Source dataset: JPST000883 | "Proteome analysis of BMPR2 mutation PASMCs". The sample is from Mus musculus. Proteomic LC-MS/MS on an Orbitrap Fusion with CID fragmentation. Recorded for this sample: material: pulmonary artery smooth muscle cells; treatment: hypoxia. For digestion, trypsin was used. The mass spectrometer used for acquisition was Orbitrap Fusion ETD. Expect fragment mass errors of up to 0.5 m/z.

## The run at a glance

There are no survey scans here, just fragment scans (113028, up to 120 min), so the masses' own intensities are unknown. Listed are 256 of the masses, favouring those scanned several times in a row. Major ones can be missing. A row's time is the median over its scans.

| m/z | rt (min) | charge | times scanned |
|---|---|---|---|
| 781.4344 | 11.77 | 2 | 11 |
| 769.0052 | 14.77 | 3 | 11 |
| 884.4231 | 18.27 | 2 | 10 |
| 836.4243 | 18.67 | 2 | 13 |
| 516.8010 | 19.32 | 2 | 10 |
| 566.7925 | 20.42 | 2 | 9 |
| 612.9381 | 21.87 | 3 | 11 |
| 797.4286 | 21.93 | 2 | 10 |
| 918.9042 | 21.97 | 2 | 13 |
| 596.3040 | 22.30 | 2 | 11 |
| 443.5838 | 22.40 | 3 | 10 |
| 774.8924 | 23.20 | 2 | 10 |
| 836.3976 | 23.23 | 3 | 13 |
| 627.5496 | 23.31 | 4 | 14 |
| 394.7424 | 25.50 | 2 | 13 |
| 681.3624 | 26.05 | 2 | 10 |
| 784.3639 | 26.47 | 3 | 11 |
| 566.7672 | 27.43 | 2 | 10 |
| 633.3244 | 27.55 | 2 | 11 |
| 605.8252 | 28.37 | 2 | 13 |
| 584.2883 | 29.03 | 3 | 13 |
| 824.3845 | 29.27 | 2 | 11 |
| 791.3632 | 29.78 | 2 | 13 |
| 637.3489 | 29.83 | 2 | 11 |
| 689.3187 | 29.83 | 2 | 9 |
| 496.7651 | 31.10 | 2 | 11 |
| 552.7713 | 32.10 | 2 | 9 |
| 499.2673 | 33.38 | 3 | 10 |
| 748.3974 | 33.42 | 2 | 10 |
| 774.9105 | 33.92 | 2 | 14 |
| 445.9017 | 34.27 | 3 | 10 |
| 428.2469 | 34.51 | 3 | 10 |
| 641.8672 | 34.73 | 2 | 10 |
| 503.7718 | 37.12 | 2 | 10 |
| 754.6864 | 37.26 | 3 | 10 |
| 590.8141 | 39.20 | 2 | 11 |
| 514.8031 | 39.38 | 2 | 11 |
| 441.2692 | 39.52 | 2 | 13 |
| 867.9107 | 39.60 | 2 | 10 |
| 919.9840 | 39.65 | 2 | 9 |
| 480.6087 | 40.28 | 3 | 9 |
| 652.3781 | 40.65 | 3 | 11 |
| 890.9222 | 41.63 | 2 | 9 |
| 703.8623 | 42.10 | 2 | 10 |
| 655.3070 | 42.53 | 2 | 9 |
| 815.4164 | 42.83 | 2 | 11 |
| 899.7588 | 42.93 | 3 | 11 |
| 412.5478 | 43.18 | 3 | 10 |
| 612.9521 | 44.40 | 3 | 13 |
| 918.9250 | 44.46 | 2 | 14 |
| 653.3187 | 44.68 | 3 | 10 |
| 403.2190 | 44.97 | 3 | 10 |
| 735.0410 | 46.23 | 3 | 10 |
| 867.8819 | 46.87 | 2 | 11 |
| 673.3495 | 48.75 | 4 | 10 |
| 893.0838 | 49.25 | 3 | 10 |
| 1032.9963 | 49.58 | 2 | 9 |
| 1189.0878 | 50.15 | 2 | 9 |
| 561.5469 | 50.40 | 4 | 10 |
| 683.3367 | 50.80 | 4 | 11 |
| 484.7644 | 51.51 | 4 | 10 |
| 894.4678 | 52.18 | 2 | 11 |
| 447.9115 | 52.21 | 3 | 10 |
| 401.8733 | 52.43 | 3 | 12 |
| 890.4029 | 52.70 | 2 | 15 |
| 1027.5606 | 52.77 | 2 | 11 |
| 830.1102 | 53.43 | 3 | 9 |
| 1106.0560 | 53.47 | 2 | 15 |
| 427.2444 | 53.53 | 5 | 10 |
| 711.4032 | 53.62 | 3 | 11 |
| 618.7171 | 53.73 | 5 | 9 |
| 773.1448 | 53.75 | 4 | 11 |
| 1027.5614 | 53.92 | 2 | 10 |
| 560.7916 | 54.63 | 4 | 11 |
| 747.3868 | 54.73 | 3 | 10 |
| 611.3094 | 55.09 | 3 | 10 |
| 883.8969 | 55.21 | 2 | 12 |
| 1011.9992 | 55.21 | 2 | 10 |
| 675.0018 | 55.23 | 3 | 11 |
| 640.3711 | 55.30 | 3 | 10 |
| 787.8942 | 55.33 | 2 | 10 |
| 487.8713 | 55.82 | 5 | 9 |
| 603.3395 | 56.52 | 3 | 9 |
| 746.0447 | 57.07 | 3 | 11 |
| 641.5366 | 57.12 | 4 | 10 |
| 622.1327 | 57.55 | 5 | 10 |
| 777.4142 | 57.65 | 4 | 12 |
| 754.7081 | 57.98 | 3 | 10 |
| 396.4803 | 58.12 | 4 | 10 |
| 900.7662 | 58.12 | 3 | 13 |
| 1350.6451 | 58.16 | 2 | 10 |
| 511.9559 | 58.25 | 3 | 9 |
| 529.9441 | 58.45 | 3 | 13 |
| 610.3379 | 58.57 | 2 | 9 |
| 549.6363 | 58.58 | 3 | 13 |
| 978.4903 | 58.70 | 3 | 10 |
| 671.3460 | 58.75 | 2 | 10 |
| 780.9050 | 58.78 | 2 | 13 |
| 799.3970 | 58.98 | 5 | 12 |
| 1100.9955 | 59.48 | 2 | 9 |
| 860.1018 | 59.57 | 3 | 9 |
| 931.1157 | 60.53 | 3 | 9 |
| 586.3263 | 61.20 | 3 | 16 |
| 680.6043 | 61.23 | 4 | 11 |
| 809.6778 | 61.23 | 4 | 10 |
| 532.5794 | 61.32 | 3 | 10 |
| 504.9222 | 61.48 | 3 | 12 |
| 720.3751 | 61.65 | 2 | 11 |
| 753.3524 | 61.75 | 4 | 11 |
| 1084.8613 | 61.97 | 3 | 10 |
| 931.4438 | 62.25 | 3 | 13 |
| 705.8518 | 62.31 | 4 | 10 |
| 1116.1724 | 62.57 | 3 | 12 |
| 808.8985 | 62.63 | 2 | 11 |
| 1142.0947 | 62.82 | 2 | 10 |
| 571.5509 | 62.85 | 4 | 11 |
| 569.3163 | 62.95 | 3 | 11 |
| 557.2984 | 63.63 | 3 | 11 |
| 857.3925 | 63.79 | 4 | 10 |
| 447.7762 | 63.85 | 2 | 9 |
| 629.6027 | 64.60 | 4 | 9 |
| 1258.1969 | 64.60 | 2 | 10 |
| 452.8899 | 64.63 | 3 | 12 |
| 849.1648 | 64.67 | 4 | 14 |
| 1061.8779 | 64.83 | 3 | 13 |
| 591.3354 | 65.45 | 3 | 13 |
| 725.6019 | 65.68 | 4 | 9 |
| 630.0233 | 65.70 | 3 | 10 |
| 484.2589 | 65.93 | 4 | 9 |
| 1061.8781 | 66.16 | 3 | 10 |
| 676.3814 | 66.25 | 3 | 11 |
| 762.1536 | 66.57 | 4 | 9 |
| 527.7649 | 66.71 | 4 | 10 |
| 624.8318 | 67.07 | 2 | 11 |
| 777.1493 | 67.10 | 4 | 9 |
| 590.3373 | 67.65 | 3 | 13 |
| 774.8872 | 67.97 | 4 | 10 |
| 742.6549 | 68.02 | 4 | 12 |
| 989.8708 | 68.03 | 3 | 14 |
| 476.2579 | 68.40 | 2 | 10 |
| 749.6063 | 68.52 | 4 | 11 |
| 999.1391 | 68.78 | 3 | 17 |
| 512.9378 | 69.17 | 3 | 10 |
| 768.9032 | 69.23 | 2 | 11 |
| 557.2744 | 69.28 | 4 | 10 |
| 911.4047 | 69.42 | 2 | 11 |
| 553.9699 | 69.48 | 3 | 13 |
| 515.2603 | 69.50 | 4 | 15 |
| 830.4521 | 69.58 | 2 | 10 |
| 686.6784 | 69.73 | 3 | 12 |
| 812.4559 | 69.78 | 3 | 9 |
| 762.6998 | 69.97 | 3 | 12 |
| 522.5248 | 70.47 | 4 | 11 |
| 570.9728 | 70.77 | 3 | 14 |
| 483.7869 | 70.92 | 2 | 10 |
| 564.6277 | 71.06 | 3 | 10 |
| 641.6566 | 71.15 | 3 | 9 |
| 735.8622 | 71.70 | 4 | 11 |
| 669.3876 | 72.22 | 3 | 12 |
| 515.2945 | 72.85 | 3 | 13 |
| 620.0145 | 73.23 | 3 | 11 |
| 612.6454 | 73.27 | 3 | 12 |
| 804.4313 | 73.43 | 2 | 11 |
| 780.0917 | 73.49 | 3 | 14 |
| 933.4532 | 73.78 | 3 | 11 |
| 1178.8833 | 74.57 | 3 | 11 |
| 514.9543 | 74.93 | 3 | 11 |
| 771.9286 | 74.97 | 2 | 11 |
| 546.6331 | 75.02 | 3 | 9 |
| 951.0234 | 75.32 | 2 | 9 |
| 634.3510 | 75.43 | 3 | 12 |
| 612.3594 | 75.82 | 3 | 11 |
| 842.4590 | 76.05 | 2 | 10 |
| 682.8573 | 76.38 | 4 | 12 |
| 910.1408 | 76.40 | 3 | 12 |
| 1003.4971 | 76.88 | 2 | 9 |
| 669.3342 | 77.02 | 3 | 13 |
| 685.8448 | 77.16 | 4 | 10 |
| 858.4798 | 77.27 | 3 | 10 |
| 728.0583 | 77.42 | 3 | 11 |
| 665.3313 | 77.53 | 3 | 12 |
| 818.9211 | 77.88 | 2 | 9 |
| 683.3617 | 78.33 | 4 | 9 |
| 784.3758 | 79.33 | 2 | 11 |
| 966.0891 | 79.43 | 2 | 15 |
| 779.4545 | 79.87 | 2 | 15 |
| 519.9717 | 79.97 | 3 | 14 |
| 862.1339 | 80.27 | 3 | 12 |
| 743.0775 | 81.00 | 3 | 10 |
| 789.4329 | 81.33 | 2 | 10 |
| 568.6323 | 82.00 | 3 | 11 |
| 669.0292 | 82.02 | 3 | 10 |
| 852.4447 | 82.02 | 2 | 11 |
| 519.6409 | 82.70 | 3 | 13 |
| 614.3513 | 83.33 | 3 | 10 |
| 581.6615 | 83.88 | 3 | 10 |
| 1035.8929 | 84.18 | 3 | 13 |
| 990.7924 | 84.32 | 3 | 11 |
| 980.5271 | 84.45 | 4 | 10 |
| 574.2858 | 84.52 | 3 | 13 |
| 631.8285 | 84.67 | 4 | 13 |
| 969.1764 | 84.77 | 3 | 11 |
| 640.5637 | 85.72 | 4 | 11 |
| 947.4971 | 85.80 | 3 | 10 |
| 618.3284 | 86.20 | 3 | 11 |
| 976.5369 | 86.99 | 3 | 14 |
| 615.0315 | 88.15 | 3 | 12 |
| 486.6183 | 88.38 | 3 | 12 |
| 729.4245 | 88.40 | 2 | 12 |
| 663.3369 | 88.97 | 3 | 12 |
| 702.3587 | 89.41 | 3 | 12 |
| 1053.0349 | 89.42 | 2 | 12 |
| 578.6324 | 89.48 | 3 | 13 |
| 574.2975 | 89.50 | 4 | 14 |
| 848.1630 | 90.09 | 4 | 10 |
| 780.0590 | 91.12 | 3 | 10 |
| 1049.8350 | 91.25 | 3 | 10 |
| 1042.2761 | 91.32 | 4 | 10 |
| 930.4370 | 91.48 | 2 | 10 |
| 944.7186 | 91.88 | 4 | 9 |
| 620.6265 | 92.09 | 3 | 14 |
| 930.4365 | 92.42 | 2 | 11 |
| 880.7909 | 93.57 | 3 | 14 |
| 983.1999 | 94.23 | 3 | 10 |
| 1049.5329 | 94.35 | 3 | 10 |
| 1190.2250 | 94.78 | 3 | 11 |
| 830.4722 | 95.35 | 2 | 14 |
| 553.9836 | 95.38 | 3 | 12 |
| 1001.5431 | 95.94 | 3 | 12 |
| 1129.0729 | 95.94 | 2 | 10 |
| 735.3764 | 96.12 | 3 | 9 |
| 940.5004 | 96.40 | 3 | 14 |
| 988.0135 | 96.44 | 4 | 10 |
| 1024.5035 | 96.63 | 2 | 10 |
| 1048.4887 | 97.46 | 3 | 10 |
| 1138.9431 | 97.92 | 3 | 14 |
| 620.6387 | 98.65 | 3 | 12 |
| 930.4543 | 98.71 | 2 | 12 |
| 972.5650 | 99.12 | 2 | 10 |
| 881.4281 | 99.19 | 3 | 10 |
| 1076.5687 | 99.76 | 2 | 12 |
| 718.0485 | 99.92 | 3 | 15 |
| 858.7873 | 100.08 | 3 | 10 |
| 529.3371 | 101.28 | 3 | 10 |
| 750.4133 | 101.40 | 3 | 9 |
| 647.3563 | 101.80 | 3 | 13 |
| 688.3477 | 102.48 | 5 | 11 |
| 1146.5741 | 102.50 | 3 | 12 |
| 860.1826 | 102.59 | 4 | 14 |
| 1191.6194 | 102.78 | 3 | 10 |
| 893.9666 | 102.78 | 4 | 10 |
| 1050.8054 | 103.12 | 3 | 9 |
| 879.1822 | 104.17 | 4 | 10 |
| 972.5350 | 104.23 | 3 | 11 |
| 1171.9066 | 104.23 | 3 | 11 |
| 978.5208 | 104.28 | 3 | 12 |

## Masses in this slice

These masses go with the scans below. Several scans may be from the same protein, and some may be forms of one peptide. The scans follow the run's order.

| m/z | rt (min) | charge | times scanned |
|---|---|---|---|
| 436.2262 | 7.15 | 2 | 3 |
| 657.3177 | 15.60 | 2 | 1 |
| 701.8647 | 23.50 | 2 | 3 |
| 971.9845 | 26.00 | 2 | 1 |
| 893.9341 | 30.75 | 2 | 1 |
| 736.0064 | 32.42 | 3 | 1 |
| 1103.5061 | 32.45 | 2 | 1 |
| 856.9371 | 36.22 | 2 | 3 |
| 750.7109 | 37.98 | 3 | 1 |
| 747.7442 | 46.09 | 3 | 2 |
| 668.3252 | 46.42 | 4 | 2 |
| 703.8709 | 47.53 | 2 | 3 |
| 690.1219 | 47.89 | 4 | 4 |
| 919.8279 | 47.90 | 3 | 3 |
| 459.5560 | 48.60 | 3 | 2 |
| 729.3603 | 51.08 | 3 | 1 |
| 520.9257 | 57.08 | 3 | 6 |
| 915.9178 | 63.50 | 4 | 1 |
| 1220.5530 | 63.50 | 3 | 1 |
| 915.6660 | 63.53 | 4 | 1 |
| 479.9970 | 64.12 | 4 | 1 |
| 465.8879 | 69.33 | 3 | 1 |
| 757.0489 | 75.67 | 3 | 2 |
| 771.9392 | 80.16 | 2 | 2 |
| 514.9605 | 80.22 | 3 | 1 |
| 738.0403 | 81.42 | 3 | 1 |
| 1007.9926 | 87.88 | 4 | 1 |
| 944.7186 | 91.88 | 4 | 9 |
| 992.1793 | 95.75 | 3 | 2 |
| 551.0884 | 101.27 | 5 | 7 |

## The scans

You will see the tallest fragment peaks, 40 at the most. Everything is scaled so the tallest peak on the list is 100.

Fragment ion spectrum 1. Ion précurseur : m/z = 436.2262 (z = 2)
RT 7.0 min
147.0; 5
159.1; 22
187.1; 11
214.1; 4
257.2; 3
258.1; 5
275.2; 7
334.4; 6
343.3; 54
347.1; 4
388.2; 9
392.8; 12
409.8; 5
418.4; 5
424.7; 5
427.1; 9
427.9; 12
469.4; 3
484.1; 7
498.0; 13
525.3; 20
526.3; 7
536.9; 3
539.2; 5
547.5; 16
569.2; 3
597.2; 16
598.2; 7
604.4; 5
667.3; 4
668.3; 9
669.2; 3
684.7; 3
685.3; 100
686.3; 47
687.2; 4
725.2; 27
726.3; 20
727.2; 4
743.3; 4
Fragment assignments:
mz,ion
147.0,y1+
275.2,y2+
388.2,y3+
525.3,y4+
685.3,y5+
343.3,y5++
392.8,y6++
187.1,b2+
347.1,b3+
484.1,b4+
597.2,b5+
725.2,b6+
257.2,y2-H2O+
258.1,y2-NH3+
667.3,y5-H2O+
668.3,y5-NH3+
159.1,a2+
427.1,p-H2O++
526.3,y4+ isotope
598.2,b5+ isotope
669.2,y5-NH3+ isotope
686.3,y5+ isotope
Call: SVC[+57.0215]HLQK (confidence 0.99)

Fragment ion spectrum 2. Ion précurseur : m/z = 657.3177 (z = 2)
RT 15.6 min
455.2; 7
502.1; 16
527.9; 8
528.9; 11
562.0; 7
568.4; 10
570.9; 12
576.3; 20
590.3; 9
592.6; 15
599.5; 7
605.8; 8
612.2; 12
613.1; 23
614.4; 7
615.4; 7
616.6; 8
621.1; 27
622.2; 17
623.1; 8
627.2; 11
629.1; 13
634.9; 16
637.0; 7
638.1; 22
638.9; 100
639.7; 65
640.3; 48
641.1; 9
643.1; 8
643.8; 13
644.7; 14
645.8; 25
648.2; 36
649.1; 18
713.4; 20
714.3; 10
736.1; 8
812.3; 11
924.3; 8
Fragment assignments:
mz,ion
576.3,y5+
713.4,y6+
812.3,y7+
570.9,y10++
502.1,b4+
924.3,b8+
648.2,p-H2O++
714.3,y6+ isotope
Call: [+42.0106]-MEQAVHGESKR (confidence 0.99)

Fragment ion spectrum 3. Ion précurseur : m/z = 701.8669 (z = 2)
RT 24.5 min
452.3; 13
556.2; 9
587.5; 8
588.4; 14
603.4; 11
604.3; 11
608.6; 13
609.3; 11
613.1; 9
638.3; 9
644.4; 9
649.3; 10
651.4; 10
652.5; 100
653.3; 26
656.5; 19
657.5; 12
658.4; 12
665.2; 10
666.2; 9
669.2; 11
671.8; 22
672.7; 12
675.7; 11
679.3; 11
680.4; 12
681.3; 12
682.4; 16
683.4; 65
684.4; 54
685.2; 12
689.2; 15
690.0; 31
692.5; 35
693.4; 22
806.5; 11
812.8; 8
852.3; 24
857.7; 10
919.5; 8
Against scan 1, this peptide measures about 531.28 Da heavier. Shifted by that mass, divided by the ion's charge: that scan's y2+ to 806.5 (y6+ here), y3+ to 919.5 (y7+ here), y6++ to 658.4 (y10++ here).
Fragment assignments:
mz,ion
806.5,y6+
919.5,y7+
658.4,y10++
692.5,p-H2O++
Call: SVC[+57.0215]HLQKVFER (confidence 0.90)

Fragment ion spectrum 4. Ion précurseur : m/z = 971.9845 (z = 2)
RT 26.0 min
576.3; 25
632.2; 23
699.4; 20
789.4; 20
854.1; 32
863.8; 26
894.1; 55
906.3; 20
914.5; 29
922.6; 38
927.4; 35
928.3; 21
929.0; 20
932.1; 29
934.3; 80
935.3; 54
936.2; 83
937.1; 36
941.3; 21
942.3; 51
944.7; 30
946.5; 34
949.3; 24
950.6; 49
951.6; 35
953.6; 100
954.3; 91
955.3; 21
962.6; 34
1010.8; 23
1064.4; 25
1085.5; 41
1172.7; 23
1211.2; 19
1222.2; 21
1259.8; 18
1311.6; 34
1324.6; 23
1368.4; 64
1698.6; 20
Fragment assignments:
mz,ion
632.2,y6+
894.1,y16++
699.4,b5+
1311.6,b11+
962.6,p-H2O++
Call: RRQEEEAAVLEAGEEAR (confidence 0.60)

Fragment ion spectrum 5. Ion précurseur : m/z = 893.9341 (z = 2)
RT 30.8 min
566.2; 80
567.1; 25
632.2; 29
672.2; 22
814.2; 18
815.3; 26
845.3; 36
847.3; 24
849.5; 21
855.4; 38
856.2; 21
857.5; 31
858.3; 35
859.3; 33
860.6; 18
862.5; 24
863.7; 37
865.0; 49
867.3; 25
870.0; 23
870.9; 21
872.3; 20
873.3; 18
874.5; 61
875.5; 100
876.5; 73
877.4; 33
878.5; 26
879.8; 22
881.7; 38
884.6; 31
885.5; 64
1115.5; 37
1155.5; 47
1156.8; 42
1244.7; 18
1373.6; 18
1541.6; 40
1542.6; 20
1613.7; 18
Fragment assignments:
mz,ion
632.2,y6+
874.5,y8+
1115.5,y11+
1373.6,y13+
672.2,b5+
814.2,b7+
1155.5,b10+
1541.6,b14+
1613.7,y15-NH3+
884.6,p-H2O++
1542.6,b14+ isotope
Call: RQEEEAAVLEAGEEAR (confidence 0.90)

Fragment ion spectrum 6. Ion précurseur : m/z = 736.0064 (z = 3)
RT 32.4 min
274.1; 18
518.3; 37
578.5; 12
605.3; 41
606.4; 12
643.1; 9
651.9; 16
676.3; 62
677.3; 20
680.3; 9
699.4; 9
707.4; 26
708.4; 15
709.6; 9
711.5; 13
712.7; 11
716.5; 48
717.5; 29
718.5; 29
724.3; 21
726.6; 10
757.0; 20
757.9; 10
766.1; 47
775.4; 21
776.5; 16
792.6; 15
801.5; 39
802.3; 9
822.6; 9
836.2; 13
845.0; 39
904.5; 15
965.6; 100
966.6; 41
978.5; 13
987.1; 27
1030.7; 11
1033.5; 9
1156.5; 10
Fragment assignments:
mz,ion
518.3,y5+
605.3,y6+
676.3,y7+
775.4,y8+
904.5,y9+
1033.5,y10+
651.9,b11++
716.5,b12++
766.1,b13++
801.5,b14++
845.0,b15++
987.1,b18++
1156.5,b10-NH3+
707.4,b12-H2O++
757.0,b13-H2O++
699.4,a6+
1030.7,b19++ or y19-H2O++
606.4,y6+ isotope
677.3,y7+ isotope
Call: QAQQDRDEMAEEVASGNLSK (confidence 0.90)

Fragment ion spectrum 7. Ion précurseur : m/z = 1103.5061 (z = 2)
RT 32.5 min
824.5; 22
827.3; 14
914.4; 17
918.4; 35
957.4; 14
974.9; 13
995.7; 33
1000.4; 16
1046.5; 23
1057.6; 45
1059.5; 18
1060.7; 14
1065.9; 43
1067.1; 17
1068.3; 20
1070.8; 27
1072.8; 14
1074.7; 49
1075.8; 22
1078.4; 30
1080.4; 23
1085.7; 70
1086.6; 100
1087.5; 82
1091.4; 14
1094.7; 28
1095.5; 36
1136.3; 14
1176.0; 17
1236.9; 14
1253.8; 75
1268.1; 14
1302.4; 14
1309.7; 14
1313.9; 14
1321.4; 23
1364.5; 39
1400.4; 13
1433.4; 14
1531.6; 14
Fragment assignments:
mz,ion
1364.5,y13+
1302.4,b11+
824.5,b7-H2O+
1094.7,p-H2O++
1095.5,p-NH3++
Call: QAQQDRDEMAEEVASGNLSK (confidence 0.60)

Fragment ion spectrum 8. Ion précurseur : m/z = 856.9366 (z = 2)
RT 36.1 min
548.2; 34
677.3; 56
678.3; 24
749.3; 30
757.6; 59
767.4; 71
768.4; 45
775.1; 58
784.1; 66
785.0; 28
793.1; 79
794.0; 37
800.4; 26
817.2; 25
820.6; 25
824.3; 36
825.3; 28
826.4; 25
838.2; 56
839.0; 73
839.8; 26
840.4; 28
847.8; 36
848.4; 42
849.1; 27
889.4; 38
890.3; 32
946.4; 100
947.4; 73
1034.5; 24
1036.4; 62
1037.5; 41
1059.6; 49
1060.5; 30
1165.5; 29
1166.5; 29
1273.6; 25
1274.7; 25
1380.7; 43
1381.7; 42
Fragment assignments:
mz,ion
548.2,y4+
677.3,y5+
889.4,y7+
946.4,y8+
1059.6,y9+
757.6,y13++
793.1,y14++
767.4,b7+
824.3,b8+
1036.4,b10+
1165.5,b11+
1380.7,b13+
749.3,b7-H2O+
847.8,p-H2O++
678.3,y5+ isotope
768.4,b7+ isotope
947.4,y8+ isotope
1037.5,b10+ isotope
1060.5,y9+ isotope
1381.7,b13+ isotope
Call: KAFSGYLGPDESKWK (confidence 0.99)

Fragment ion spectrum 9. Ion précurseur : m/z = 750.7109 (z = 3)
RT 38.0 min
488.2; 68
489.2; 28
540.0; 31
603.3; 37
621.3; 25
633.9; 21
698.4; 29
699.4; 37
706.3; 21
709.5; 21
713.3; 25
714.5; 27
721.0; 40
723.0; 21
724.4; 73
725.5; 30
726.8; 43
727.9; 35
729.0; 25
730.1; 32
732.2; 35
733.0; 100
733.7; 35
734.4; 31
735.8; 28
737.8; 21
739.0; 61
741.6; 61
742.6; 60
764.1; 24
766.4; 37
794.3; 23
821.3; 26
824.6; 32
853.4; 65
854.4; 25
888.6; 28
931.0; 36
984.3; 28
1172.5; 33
Fragment assignments:
mz,ion
603.3,y5+
766.4,y6+
853.4,y7+
984.3,y8+
1172.5,y10+
764.1,y14++
724.4,b7+
821.3,b8+
540.0,b11++
633.9,b13++
699.4,b14++
824.6,b16++
706.3,b7-H2O+ or y13-H2O++
725.5,b7+ isotope
854.4,y7+ isotope
Call: GRKEPGVPASVSTMSYGELER (confidence 0.90)

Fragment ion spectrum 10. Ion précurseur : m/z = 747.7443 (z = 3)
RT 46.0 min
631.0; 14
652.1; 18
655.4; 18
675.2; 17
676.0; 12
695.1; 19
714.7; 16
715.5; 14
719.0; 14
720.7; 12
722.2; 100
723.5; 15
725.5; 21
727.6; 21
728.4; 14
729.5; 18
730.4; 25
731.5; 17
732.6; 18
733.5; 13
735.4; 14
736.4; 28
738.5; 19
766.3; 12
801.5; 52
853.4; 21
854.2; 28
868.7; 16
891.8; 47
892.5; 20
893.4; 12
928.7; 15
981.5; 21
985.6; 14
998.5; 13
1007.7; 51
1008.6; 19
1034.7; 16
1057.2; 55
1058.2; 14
Fragment assignments:
mz,ion
766.3,y6+
853.4,y7+
981.5,y8+
675.2,y12++
928.7,y17++
1007.7,y19++
1057.2,y20++
892.5,b9+
631.0,b13++
695.1,b14++
738.5,b15++
868.7,b17++
985.6,b19++
893.4,b9+ isotope
Call: KVASRPGPVPEAAQSFLYAPR (confidence 0.99)

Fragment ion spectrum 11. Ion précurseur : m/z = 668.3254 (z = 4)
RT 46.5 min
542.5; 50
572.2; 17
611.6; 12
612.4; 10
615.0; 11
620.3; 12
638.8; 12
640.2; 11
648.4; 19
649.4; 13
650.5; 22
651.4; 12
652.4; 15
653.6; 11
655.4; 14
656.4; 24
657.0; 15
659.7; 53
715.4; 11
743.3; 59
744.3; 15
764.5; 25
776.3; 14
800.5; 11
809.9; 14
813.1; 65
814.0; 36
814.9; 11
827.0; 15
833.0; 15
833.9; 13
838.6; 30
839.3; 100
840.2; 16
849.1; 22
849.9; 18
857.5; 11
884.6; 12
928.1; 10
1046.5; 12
Fragment assignments:
mz,ion
764.5,y12++
813.1,y13++
743.3,y18+++
1046.5,b10+
572.2,b11++
542.5,y13+++ or y8++
Call: GVSTVFHC[+57.0215]ASPPPYSNNKELFYR (confidence 0.90)

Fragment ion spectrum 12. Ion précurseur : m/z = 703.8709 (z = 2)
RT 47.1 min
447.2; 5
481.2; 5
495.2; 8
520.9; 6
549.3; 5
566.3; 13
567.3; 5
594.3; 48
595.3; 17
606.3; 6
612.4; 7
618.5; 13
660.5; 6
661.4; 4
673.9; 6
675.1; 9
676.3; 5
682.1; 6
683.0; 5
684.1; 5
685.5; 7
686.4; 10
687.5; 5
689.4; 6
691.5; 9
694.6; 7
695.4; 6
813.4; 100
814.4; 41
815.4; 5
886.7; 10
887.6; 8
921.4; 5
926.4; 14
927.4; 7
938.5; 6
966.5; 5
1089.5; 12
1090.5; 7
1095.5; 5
Fragment assignments:
mz,ion
813.4,y8+
926.4,y9+
1089.5,y10+
481.2,b4+
594.3,b5+
691.5,b6+
566.3,a5+
595.3,b5+ isotope
814.4,y8+ isotope
927.4,y9+ isotope
1090.5,y10+ isotope
Call: FAVYLPPQAESGK (confidence 0.90)

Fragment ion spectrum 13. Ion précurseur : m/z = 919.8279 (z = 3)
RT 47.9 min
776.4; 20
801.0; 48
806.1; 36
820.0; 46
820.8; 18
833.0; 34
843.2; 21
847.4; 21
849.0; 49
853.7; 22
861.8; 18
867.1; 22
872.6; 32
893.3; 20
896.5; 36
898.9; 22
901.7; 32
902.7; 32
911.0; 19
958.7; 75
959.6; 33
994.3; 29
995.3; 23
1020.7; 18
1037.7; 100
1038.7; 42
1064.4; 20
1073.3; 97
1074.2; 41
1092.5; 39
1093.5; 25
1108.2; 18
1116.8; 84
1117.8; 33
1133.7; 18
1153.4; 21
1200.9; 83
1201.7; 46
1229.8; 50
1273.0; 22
Fragment assignments:
mz,ion
958.7,y17++
994.3,y18++
1037.7,y19++
1073.3,y20++
1116.8,y21++
1200.9,y23++
801.0,y23+++
820.0,y24+++
1273.0,y25++
849.0,y25+++
872.6,y26+++
896.5,y27+++
Call: AAASGPASASAPAAEILLTPAREERPPR (confidence 0.90)

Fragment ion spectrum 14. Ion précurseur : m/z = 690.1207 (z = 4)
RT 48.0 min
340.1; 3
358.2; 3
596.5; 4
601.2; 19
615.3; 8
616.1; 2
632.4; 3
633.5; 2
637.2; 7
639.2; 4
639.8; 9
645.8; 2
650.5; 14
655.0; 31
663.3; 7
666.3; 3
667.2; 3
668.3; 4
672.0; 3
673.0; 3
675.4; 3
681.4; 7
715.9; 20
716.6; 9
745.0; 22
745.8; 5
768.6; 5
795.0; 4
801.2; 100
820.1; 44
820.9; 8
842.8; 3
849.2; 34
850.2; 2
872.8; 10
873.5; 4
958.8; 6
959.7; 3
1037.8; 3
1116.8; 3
Same neutral mass as scan 13, in a different charge state and at about the same time. Shared peaks include scan 13's y17++, y19++, y21++, y23+++, y24+++, y25+++ and y26+++.
Fragment assignments:
mz,ion
958.8,y17++
639.8,y17+++
1037.8,y19++
715.9,y20+++
1116.8,y21++
745.0,y21+++
801.2,y23+++
820.1,y24+++
849.2,y25+++
872.8,y26+++
358.2,b5+
601.2,y16-H2O+++
340.1,b5-H2O+
666.3,b9-H2O+
Call: AAASGPASASAPAAEILLTPAREERPPR (confidence 0.90)

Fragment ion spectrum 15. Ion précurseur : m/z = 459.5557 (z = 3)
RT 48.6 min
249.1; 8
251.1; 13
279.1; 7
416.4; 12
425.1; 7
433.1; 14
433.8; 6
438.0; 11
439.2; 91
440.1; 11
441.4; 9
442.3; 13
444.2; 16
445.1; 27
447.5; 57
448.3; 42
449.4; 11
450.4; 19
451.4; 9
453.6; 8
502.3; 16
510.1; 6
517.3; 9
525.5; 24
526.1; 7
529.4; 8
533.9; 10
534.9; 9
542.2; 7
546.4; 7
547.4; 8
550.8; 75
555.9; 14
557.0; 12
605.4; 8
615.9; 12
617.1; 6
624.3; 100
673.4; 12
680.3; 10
Fragment assignments:
mz,ion
624.3,y12++
605.4,b6+
525.5,y5-H2O+
444.2,y4+ or y8++
453.6,p-H2O+++
Call: ESEGSDDNVALLK (confidence 0.60)

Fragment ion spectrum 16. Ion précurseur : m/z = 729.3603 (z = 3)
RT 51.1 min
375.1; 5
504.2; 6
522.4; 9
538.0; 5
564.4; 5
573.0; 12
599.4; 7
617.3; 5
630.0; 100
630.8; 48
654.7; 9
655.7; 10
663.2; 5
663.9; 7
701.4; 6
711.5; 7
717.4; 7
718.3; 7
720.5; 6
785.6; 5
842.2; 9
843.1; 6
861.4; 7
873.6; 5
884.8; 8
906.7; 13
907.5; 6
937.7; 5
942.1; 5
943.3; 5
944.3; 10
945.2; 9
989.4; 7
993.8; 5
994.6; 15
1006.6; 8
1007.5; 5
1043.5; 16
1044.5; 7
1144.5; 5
Fragment assignments:
mz,ion
375.1,y3+
504.2,y4+
617.3,y5+
861.4,y7+
989.4,y8+
993.8,y18++
842.2,b16++
906.7,b17++
942.1,b18++
1006.6,b19++
1043.5,y9-NH3+
654.7,b13-H2O++ or b13-NH3++
1044.5,y9-NH3+ isotope
Call: SLREAQAGLAEAQEDLEAER (confidence 0.90)

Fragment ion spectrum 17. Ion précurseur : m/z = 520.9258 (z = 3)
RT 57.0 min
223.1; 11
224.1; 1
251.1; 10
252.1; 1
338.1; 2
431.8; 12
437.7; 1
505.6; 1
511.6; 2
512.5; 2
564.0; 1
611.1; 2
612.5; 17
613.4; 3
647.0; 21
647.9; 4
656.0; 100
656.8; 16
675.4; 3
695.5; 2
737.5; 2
Fragment assignments:
mz,ion
612.5,y10++
656.0,y11++
251.1,b2+
338.1,b3+
647.0,y11-H2O++
431.8,y11-H2O+++
223.1,a2+
Call: SYSPYDMLESIKK (confidence 0.90)

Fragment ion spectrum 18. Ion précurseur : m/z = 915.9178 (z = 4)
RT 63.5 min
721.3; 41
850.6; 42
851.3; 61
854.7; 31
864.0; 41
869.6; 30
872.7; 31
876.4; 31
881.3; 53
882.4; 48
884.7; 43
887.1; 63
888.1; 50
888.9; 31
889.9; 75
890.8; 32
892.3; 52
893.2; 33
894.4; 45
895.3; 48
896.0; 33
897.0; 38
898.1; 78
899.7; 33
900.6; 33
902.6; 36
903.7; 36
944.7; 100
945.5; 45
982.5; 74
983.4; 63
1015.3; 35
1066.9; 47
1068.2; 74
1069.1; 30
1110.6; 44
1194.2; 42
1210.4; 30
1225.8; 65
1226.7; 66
Fragment assignments:
mz,ion
721.3,y7+
982.5,y10+
1110.6,y11+
887.1,y17++
1225.8,y24++
1210.4,b10+
944.7,b17++
1194.2,b22++
Call: C[+57.0215]WSSDTYNPVPGVMHGVPSSNNYQGGFGTTLMAK via the M+1 peak (confidence 0.85)

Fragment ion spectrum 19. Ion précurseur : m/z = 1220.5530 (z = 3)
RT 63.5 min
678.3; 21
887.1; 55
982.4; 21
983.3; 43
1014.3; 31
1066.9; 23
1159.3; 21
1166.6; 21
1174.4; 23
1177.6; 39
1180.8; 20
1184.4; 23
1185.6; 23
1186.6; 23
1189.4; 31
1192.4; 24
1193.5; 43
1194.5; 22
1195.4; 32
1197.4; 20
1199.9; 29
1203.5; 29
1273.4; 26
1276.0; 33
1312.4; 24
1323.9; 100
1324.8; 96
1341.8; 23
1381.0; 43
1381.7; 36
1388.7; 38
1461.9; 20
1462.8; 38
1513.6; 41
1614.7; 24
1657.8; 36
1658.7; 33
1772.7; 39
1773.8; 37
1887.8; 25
Fragment assignments:
mz,ion
982.4,y10+
1273.4,y12+
1772.7,y17+
887.1,y17++
1323.9,y26++
1381.0,y27++
1014.3,b8+
1887.8,b17+
1276.0,b23++
1192.4,b10-H2O+
1461.9,y28++ or b27-NH3++
1773.8,y17+ isotope
Call: C[+57.0215]WSSDTYNPVPGVMHGVPSSNNYQGGFGTTLMAK (confidence 0.60)

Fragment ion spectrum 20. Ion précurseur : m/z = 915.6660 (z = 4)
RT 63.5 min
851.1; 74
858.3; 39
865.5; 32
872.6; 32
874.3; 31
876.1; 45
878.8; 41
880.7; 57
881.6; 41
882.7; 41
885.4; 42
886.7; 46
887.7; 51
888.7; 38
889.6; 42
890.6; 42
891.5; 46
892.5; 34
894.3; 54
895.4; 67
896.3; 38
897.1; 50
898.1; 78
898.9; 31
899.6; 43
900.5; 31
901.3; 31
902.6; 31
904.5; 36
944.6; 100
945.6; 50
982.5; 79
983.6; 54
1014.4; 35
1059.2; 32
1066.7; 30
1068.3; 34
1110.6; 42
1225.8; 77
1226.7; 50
Fragment assignments:
mz,ion
982.5,y10+
1110.6,y11+
1225.8,y24++
1014.4,b8+
944.6,b17++
983.6,y10+ isotope
Call: C[+57.0215]WSSDTYNPVPGVMHGVPSSNNYQGGFGTTLMAK (confidence 0.60)

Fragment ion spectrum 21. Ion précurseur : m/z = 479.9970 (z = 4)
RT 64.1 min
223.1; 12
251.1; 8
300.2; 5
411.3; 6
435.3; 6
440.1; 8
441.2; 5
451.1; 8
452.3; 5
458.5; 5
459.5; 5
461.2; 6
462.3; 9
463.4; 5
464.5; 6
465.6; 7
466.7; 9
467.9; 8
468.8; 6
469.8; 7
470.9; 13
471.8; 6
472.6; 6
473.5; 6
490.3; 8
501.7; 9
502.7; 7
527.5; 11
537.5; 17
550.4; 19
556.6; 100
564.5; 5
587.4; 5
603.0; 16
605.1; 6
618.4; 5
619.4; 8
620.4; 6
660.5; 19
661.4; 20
Fragment assignments:
mz,ion
537.5,y9++
603.0,y10++
660.5,y11++
527.5,y13+++
556.6,y14+++
251.1,b2+
435.3,b4+
223.1,a2+
Call: SYSPYDMLESIKKEVK (confidence 0.90)

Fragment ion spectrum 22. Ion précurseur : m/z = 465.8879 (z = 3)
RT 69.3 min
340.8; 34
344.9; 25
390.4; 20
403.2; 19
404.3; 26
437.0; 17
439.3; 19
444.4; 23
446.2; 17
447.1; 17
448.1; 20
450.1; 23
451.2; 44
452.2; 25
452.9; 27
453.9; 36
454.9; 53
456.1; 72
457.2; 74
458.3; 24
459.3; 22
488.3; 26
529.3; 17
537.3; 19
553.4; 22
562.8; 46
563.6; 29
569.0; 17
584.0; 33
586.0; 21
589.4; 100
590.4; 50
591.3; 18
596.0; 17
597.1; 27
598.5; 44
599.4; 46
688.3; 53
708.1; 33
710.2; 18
Fragment assignments:
mz,ion
710.2,y6+
404.3,y7++
454.9,y8++
488.3,b5+
589.4,b6+
Call: ESLASTPPGEDHR (confidence 0.90)

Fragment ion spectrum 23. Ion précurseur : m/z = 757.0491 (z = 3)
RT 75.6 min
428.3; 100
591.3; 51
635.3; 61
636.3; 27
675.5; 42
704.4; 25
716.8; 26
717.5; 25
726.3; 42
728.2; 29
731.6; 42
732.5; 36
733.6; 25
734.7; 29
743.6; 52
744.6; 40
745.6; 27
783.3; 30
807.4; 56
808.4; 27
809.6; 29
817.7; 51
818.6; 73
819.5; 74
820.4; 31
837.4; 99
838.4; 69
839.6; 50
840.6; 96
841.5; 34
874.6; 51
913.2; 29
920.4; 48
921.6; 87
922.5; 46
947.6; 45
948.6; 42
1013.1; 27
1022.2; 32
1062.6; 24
Fragment assignments:
mz,ion
428.3,y4+
591.3,y5+
704.4,y6+
819.5,y7+
947.6,y8+
675.5,y11++
817.7,y14++
874.6,y15++
635.3,b5+
807.4,b7+
920.4,b8+
726.3,b12++
783.3,b13++
921.6,b15++
716.8,b12-H2O++
636.3,b5+ isotope
808.4,b7+ isotope
820.4,y7+ isotope
Call: VQFFIGDLC[+57.0215]NQQDLYPALK (confidence 0.99)

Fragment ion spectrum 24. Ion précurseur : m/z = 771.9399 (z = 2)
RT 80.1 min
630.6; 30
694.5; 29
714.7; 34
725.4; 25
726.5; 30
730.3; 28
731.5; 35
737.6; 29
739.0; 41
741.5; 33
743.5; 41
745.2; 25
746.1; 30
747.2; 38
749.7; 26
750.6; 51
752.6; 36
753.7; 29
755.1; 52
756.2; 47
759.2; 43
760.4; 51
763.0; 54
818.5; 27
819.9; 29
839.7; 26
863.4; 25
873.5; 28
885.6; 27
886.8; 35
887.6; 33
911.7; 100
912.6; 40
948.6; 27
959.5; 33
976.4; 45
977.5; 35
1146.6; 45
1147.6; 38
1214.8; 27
Fragment assignments:
mz,ion
759.2,y7+
873.5,y8+
976.4,y9+
1146.6,y11+
630.6,y12++
885.6,b9+
763.0,p-H2O++
977.5,y9+ isotope
1147.6,y11+ isotope
Call: LGILGLCNTLAIEGR (confidence 0.75)

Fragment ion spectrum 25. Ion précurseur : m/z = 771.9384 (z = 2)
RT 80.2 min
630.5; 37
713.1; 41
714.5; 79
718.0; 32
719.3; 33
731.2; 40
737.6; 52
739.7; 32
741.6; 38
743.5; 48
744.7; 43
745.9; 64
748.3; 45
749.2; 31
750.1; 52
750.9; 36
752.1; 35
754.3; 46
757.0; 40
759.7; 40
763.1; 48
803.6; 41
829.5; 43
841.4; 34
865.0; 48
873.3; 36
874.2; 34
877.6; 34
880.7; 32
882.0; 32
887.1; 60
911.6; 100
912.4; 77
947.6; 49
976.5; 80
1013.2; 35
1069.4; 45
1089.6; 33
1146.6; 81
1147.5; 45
Fragment assignments:
mz,ion
759.7,y7+
873.3,y8+
976.5,y9+
1089.6,y10+
1146.6,y11+
630.5,y12++
763.1,p-H2O++
1147.5,y11+ isotope
Call: LGILGLCNTLAIEGR (confidence 0.99)

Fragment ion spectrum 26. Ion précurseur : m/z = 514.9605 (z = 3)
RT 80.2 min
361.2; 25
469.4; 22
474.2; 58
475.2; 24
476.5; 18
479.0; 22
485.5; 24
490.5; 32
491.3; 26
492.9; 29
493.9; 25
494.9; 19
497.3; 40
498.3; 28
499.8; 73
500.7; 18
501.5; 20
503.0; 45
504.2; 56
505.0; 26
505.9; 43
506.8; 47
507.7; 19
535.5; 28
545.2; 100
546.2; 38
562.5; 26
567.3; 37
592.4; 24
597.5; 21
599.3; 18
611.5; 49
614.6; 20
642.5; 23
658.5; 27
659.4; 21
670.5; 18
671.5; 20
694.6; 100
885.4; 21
Fragment assignments:
mz,ion
361.2,y3+
474.2,y4+
658.5,y6+
567.3,b6+
670.5,b7+
885.4,b9+
499.8,b10++
535.5,b11++
545.2,y5+ or y10++
475.2,y4+ isotope
Call: LGILGLCNTLAIEGR (confidence 0.90)

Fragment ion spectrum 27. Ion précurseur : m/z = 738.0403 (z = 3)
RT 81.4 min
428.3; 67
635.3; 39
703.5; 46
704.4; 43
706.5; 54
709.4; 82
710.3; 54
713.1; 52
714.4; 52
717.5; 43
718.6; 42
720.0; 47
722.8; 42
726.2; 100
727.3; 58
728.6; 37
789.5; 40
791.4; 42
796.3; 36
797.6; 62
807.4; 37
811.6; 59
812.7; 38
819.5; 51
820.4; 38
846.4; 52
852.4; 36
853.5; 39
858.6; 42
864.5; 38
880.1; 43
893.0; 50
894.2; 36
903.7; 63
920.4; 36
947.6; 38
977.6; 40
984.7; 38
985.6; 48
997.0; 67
Relative to scan 23, this peptide measures about 57.03 Da lighter. Shared peaks include that scan's b5+, b7+, b8+, y4+, y7+ and y8+. Shifted by that mass, divided by the ion's charge: scan 23's b15++ to 893.0, y14++ to 789.5, y15++ to 846.4.
Fragment assignments:
mz,ion
428.3,y4+
819.5,y7+
947.6,y8+
703.5,y12++
789.5,y14++
846.4,y15++
635.3,b5+
807.4,b7+
920.4,b8+
811.6,b14++
893.0,b15++
Call: VQFFIGDLCNQQDLYPALK (confidence 0.90)

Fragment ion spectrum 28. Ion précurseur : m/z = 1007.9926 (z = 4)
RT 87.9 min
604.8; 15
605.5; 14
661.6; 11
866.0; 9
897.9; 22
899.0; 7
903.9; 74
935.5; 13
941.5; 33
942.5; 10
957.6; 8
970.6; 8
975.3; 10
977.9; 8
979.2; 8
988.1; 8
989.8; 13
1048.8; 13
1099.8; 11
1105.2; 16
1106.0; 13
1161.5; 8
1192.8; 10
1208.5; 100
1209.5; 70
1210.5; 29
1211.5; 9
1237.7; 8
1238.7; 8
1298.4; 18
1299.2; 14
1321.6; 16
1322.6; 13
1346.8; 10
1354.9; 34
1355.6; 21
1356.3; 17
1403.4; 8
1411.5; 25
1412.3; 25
Fragment assignments:
mz,ion
1208.5,y11+
604.8,y11++
1321.6,y12+
661.6,y12++
935.5,b9+
1161.5,b11+
975.3,b18++
1048.8,b19++
1105.2,b20++
1298.4,b24++
1354.9,b25++
1411.5,b26++
1209.5,y11+ isotope
1322.6,y12+ isotope
Call: AYSGSQIDILIDQGKDDEFLSNGQLLPDNFIAACTEK (confidence 0.60)

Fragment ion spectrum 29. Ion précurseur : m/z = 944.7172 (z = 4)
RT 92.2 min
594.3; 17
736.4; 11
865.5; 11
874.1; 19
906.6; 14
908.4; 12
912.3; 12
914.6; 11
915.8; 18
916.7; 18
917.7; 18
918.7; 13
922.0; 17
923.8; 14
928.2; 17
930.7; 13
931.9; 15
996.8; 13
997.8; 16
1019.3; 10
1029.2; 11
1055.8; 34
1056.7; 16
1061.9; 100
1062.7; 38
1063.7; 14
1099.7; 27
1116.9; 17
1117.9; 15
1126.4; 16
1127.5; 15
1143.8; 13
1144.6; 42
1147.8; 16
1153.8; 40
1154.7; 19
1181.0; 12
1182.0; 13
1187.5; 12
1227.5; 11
Fragment assignments:
mz,ion
736.4,y6+
865.5,y7+
1126.4,y9+
1227.5,y10+
930.7,y24+++
1061.9,y28+++
1153.8,y30+++
594.3,b5+
915.8,b17++
Call: FAVYLPPQAESGKC[+57.0215]PALYWLSGLTC[+57.0215]TEQNFISK (confidence 0.90)

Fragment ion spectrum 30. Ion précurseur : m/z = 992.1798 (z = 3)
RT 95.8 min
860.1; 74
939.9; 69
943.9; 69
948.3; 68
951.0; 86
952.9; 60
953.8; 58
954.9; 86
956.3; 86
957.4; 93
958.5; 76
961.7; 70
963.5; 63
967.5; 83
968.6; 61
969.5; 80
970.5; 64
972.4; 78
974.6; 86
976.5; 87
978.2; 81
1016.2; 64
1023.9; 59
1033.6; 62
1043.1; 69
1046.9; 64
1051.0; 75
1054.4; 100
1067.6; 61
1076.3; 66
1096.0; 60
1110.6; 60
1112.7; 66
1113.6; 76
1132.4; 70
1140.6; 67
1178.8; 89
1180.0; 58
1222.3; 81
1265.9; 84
Fragment assignments:
mz,ion
1140.6,y12+
1178.8,y22++
1222.3,y23++
1265.9,y24++
Call: LPSFSSSYTELQSIMYALGVGASVKNPK (confidence 0.60)

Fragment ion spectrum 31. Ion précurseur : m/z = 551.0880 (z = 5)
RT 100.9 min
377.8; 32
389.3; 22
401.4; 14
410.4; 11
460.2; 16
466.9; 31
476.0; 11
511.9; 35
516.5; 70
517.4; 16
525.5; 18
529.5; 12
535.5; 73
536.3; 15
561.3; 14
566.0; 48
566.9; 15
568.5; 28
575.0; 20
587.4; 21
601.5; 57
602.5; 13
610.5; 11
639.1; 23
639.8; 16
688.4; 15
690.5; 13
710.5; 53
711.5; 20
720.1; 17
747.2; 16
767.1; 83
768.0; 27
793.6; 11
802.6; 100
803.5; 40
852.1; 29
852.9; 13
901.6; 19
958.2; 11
Fragment assignments:
mz,ion
389.3,y3+
460.2,y4+
561.3,y5+
690.5,y6+
476.0,y8++
525.5,y9++
575.0,y10++
610.5,y11++
710.5,b12++
767.1,b13++
511.9,b13+++
802.6,b14++
535.5,b14+++
852.1,b15++
568.5,b15+++
901.6,b16++
601.5,b16+++
958.2,b17++
793.6,b14-H2O++
Call: IKEDEDDKTVMDLAVVLFETATLR (confidence 0.90)

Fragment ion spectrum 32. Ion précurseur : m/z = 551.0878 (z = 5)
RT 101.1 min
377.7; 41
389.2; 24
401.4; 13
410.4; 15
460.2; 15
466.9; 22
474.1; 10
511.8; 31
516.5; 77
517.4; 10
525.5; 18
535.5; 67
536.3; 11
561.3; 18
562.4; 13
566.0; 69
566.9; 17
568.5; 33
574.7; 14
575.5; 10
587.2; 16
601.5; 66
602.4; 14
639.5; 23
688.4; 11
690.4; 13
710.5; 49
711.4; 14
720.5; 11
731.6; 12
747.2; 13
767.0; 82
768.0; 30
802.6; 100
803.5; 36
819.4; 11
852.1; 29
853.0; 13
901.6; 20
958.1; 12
The same precursor as scan 31 and at about the same time. Recurring here: scan 31's b16++, b16+++, b17++, y3+, y4+, y5+, y6+ and y9++.
Fragment assignments:
mz,ion
389.2,y3+
460.2,y4+
561.3,y5+
690.4,y6+
525.5,y9++
710.5,b12++
474.1,b12+++
767.0,b13++
511.8,b13+++
802.6,b14++
535.5,b14+++
852.1,b15++
568.5,b15+++
901.6,b16++
601.5,b16+++
958.1,b17++
819.4,y7-H2O+
587.2,b10++ or a5+
Call: IKEDEDDKTVMDLAVVLFETATLR (confidence 0.90)

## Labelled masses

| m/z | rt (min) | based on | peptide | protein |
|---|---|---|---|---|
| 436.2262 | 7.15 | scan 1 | SVC[+57.0215]HLQK | Anxa2 |
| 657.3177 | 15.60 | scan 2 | [+42.0106]-MEQAVHGESKR | Nsdhl |
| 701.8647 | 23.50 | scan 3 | SVC[+57.0215]HLQKVFER | Anxa2 |
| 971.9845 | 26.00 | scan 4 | RRQEEEAAVLEAGEEAR (uncertain) | Myh14, if the peptide is right |
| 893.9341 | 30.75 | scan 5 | RQEEEAAVLEAGEEAR | Myh14 |
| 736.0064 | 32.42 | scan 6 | QAQQDRDEMAEEVASGNLSK | Myh14 |
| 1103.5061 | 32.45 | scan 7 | QAQQDRDEMAEEVASGNLSK (uncertain) | Myh14, if the peptide is right |
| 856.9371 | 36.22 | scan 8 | KAFSGYLGPDESKWK | Esd |
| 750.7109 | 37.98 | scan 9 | GRKEPGVPASVSTMSYGELER | Myh14 |
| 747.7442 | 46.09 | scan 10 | KVASRPGPVPEAAQSFLYAPR | Myh14 |
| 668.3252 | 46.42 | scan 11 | GVSTVFHC[+57.0215]ASPPPYSNNKELFYR | Nsdhl |
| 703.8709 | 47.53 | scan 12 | FAVYLPPQAESGK | Esd |
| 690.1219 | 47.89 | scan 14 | AAASGPASASAPAAEILLTPAREERPPR | Itm2c |
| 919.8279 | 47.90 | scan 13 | AAASGPASASAPAAEILLTPAREERPPR | Itm2c |
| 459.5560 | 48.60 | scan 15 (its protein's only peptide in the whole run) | ESEGSDDNVALLK (uncertain) | Intu, if the peptide is right (rests on one peptide) |
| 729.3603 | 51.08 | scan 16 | SLREAQAGLAEAQEDLEAER | Myh14 |
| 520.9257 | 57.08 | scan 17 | SYSPYDMLESIKK | Anxa2 |
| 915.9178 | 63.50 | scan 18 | C[+57.0215]WSSDTYNPVPGVMHGVPSSNNYQGGFGTTLMAK via the M+1 peak | Hibadh |
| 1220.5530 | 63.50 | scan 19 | C[+57.0215]WSSDTYNPVPGVMHGVPSSNNYQGGFGTTLMAK (uncertain) | Hibadh, if the peptide is right |
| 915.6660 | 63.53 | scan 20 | C[+57.0215]WSSDTYNPVPGVMHGVPSSNNYQGGFGTTLMAK (uncertain) | Hibadh, if the peptide is right |
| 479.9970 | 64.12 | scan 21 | SYSPYDMLESIKKEVK | Anxa2 |
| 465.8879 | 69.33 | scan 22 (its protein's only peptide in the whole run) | ESLASTPPGEDHR | Tiam2 (rests on one peptide) |
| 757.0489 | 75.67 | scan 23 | VQFFIGDLC[+57.0215]NQQDLYPALK | Nsdhl |
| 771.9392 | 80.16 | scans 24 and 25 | LGILGLCNTLAIEGR | Hsd17b4 |
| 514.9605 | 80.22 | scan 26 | LGILGLCNTLAIEGR | Hsd17b4 |
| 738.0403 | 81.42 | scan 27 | VQFFIGDLCNQQDLYPALK | Nsdhl |
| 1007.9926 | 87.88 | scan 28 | AYSGSQIDILIDQGKDDEFLSNGQLLPDNFIAACTEK (uncertain) | Esd, if the peptide is right |
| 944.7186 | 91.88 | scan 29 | FAVYLPPQAESGKC[+57.0215]PALYWLSGLTC[+57.0215]TEQNFISK | Esd |
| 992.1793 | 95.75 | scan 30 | LPSFSSSYTELQSIMYALGVGASVKNPK (uncertain) | Hsd17b4, if the peptide is right |
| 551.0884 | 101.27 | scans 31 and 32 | IKEDEDDKTVMDLAVVLFETATLR | Hsp90b1 |

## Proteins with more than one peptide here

- Scans 1, 3, 17 and 21: 4 peptides of Annexin A2 (Anxa2, P07356). These scans cover residues 221-231 and 234-249 of its 339 residues.
- Scans 2, 11, 23 and 27: 3 peptides of Sterol-4-alpha-carboxylate 3-dehydrogenase, decarboxylating (Nsdhl, Q9R1J0). These scans cover residues 1-11 and 67-108 of its 362 residues.
- Scans 5, 6, 9, 10 and 16: 5 peptides of Myosin-14 (Myh14, Q6URW6). These scans cover residues 12-32, 220-240, 1133-1152, 1400-1415 and 1726-1745 of its 2000 residues. Scans 4 and 7 may belong here too.
- Scans 8, 12 and 29: 3 peptides of S-formylglutathione hydrolase (Esd, Q9R0P3). These scans cover residues 32-64 and 186-200 of its 282 residues. Scan 28 may belong here too.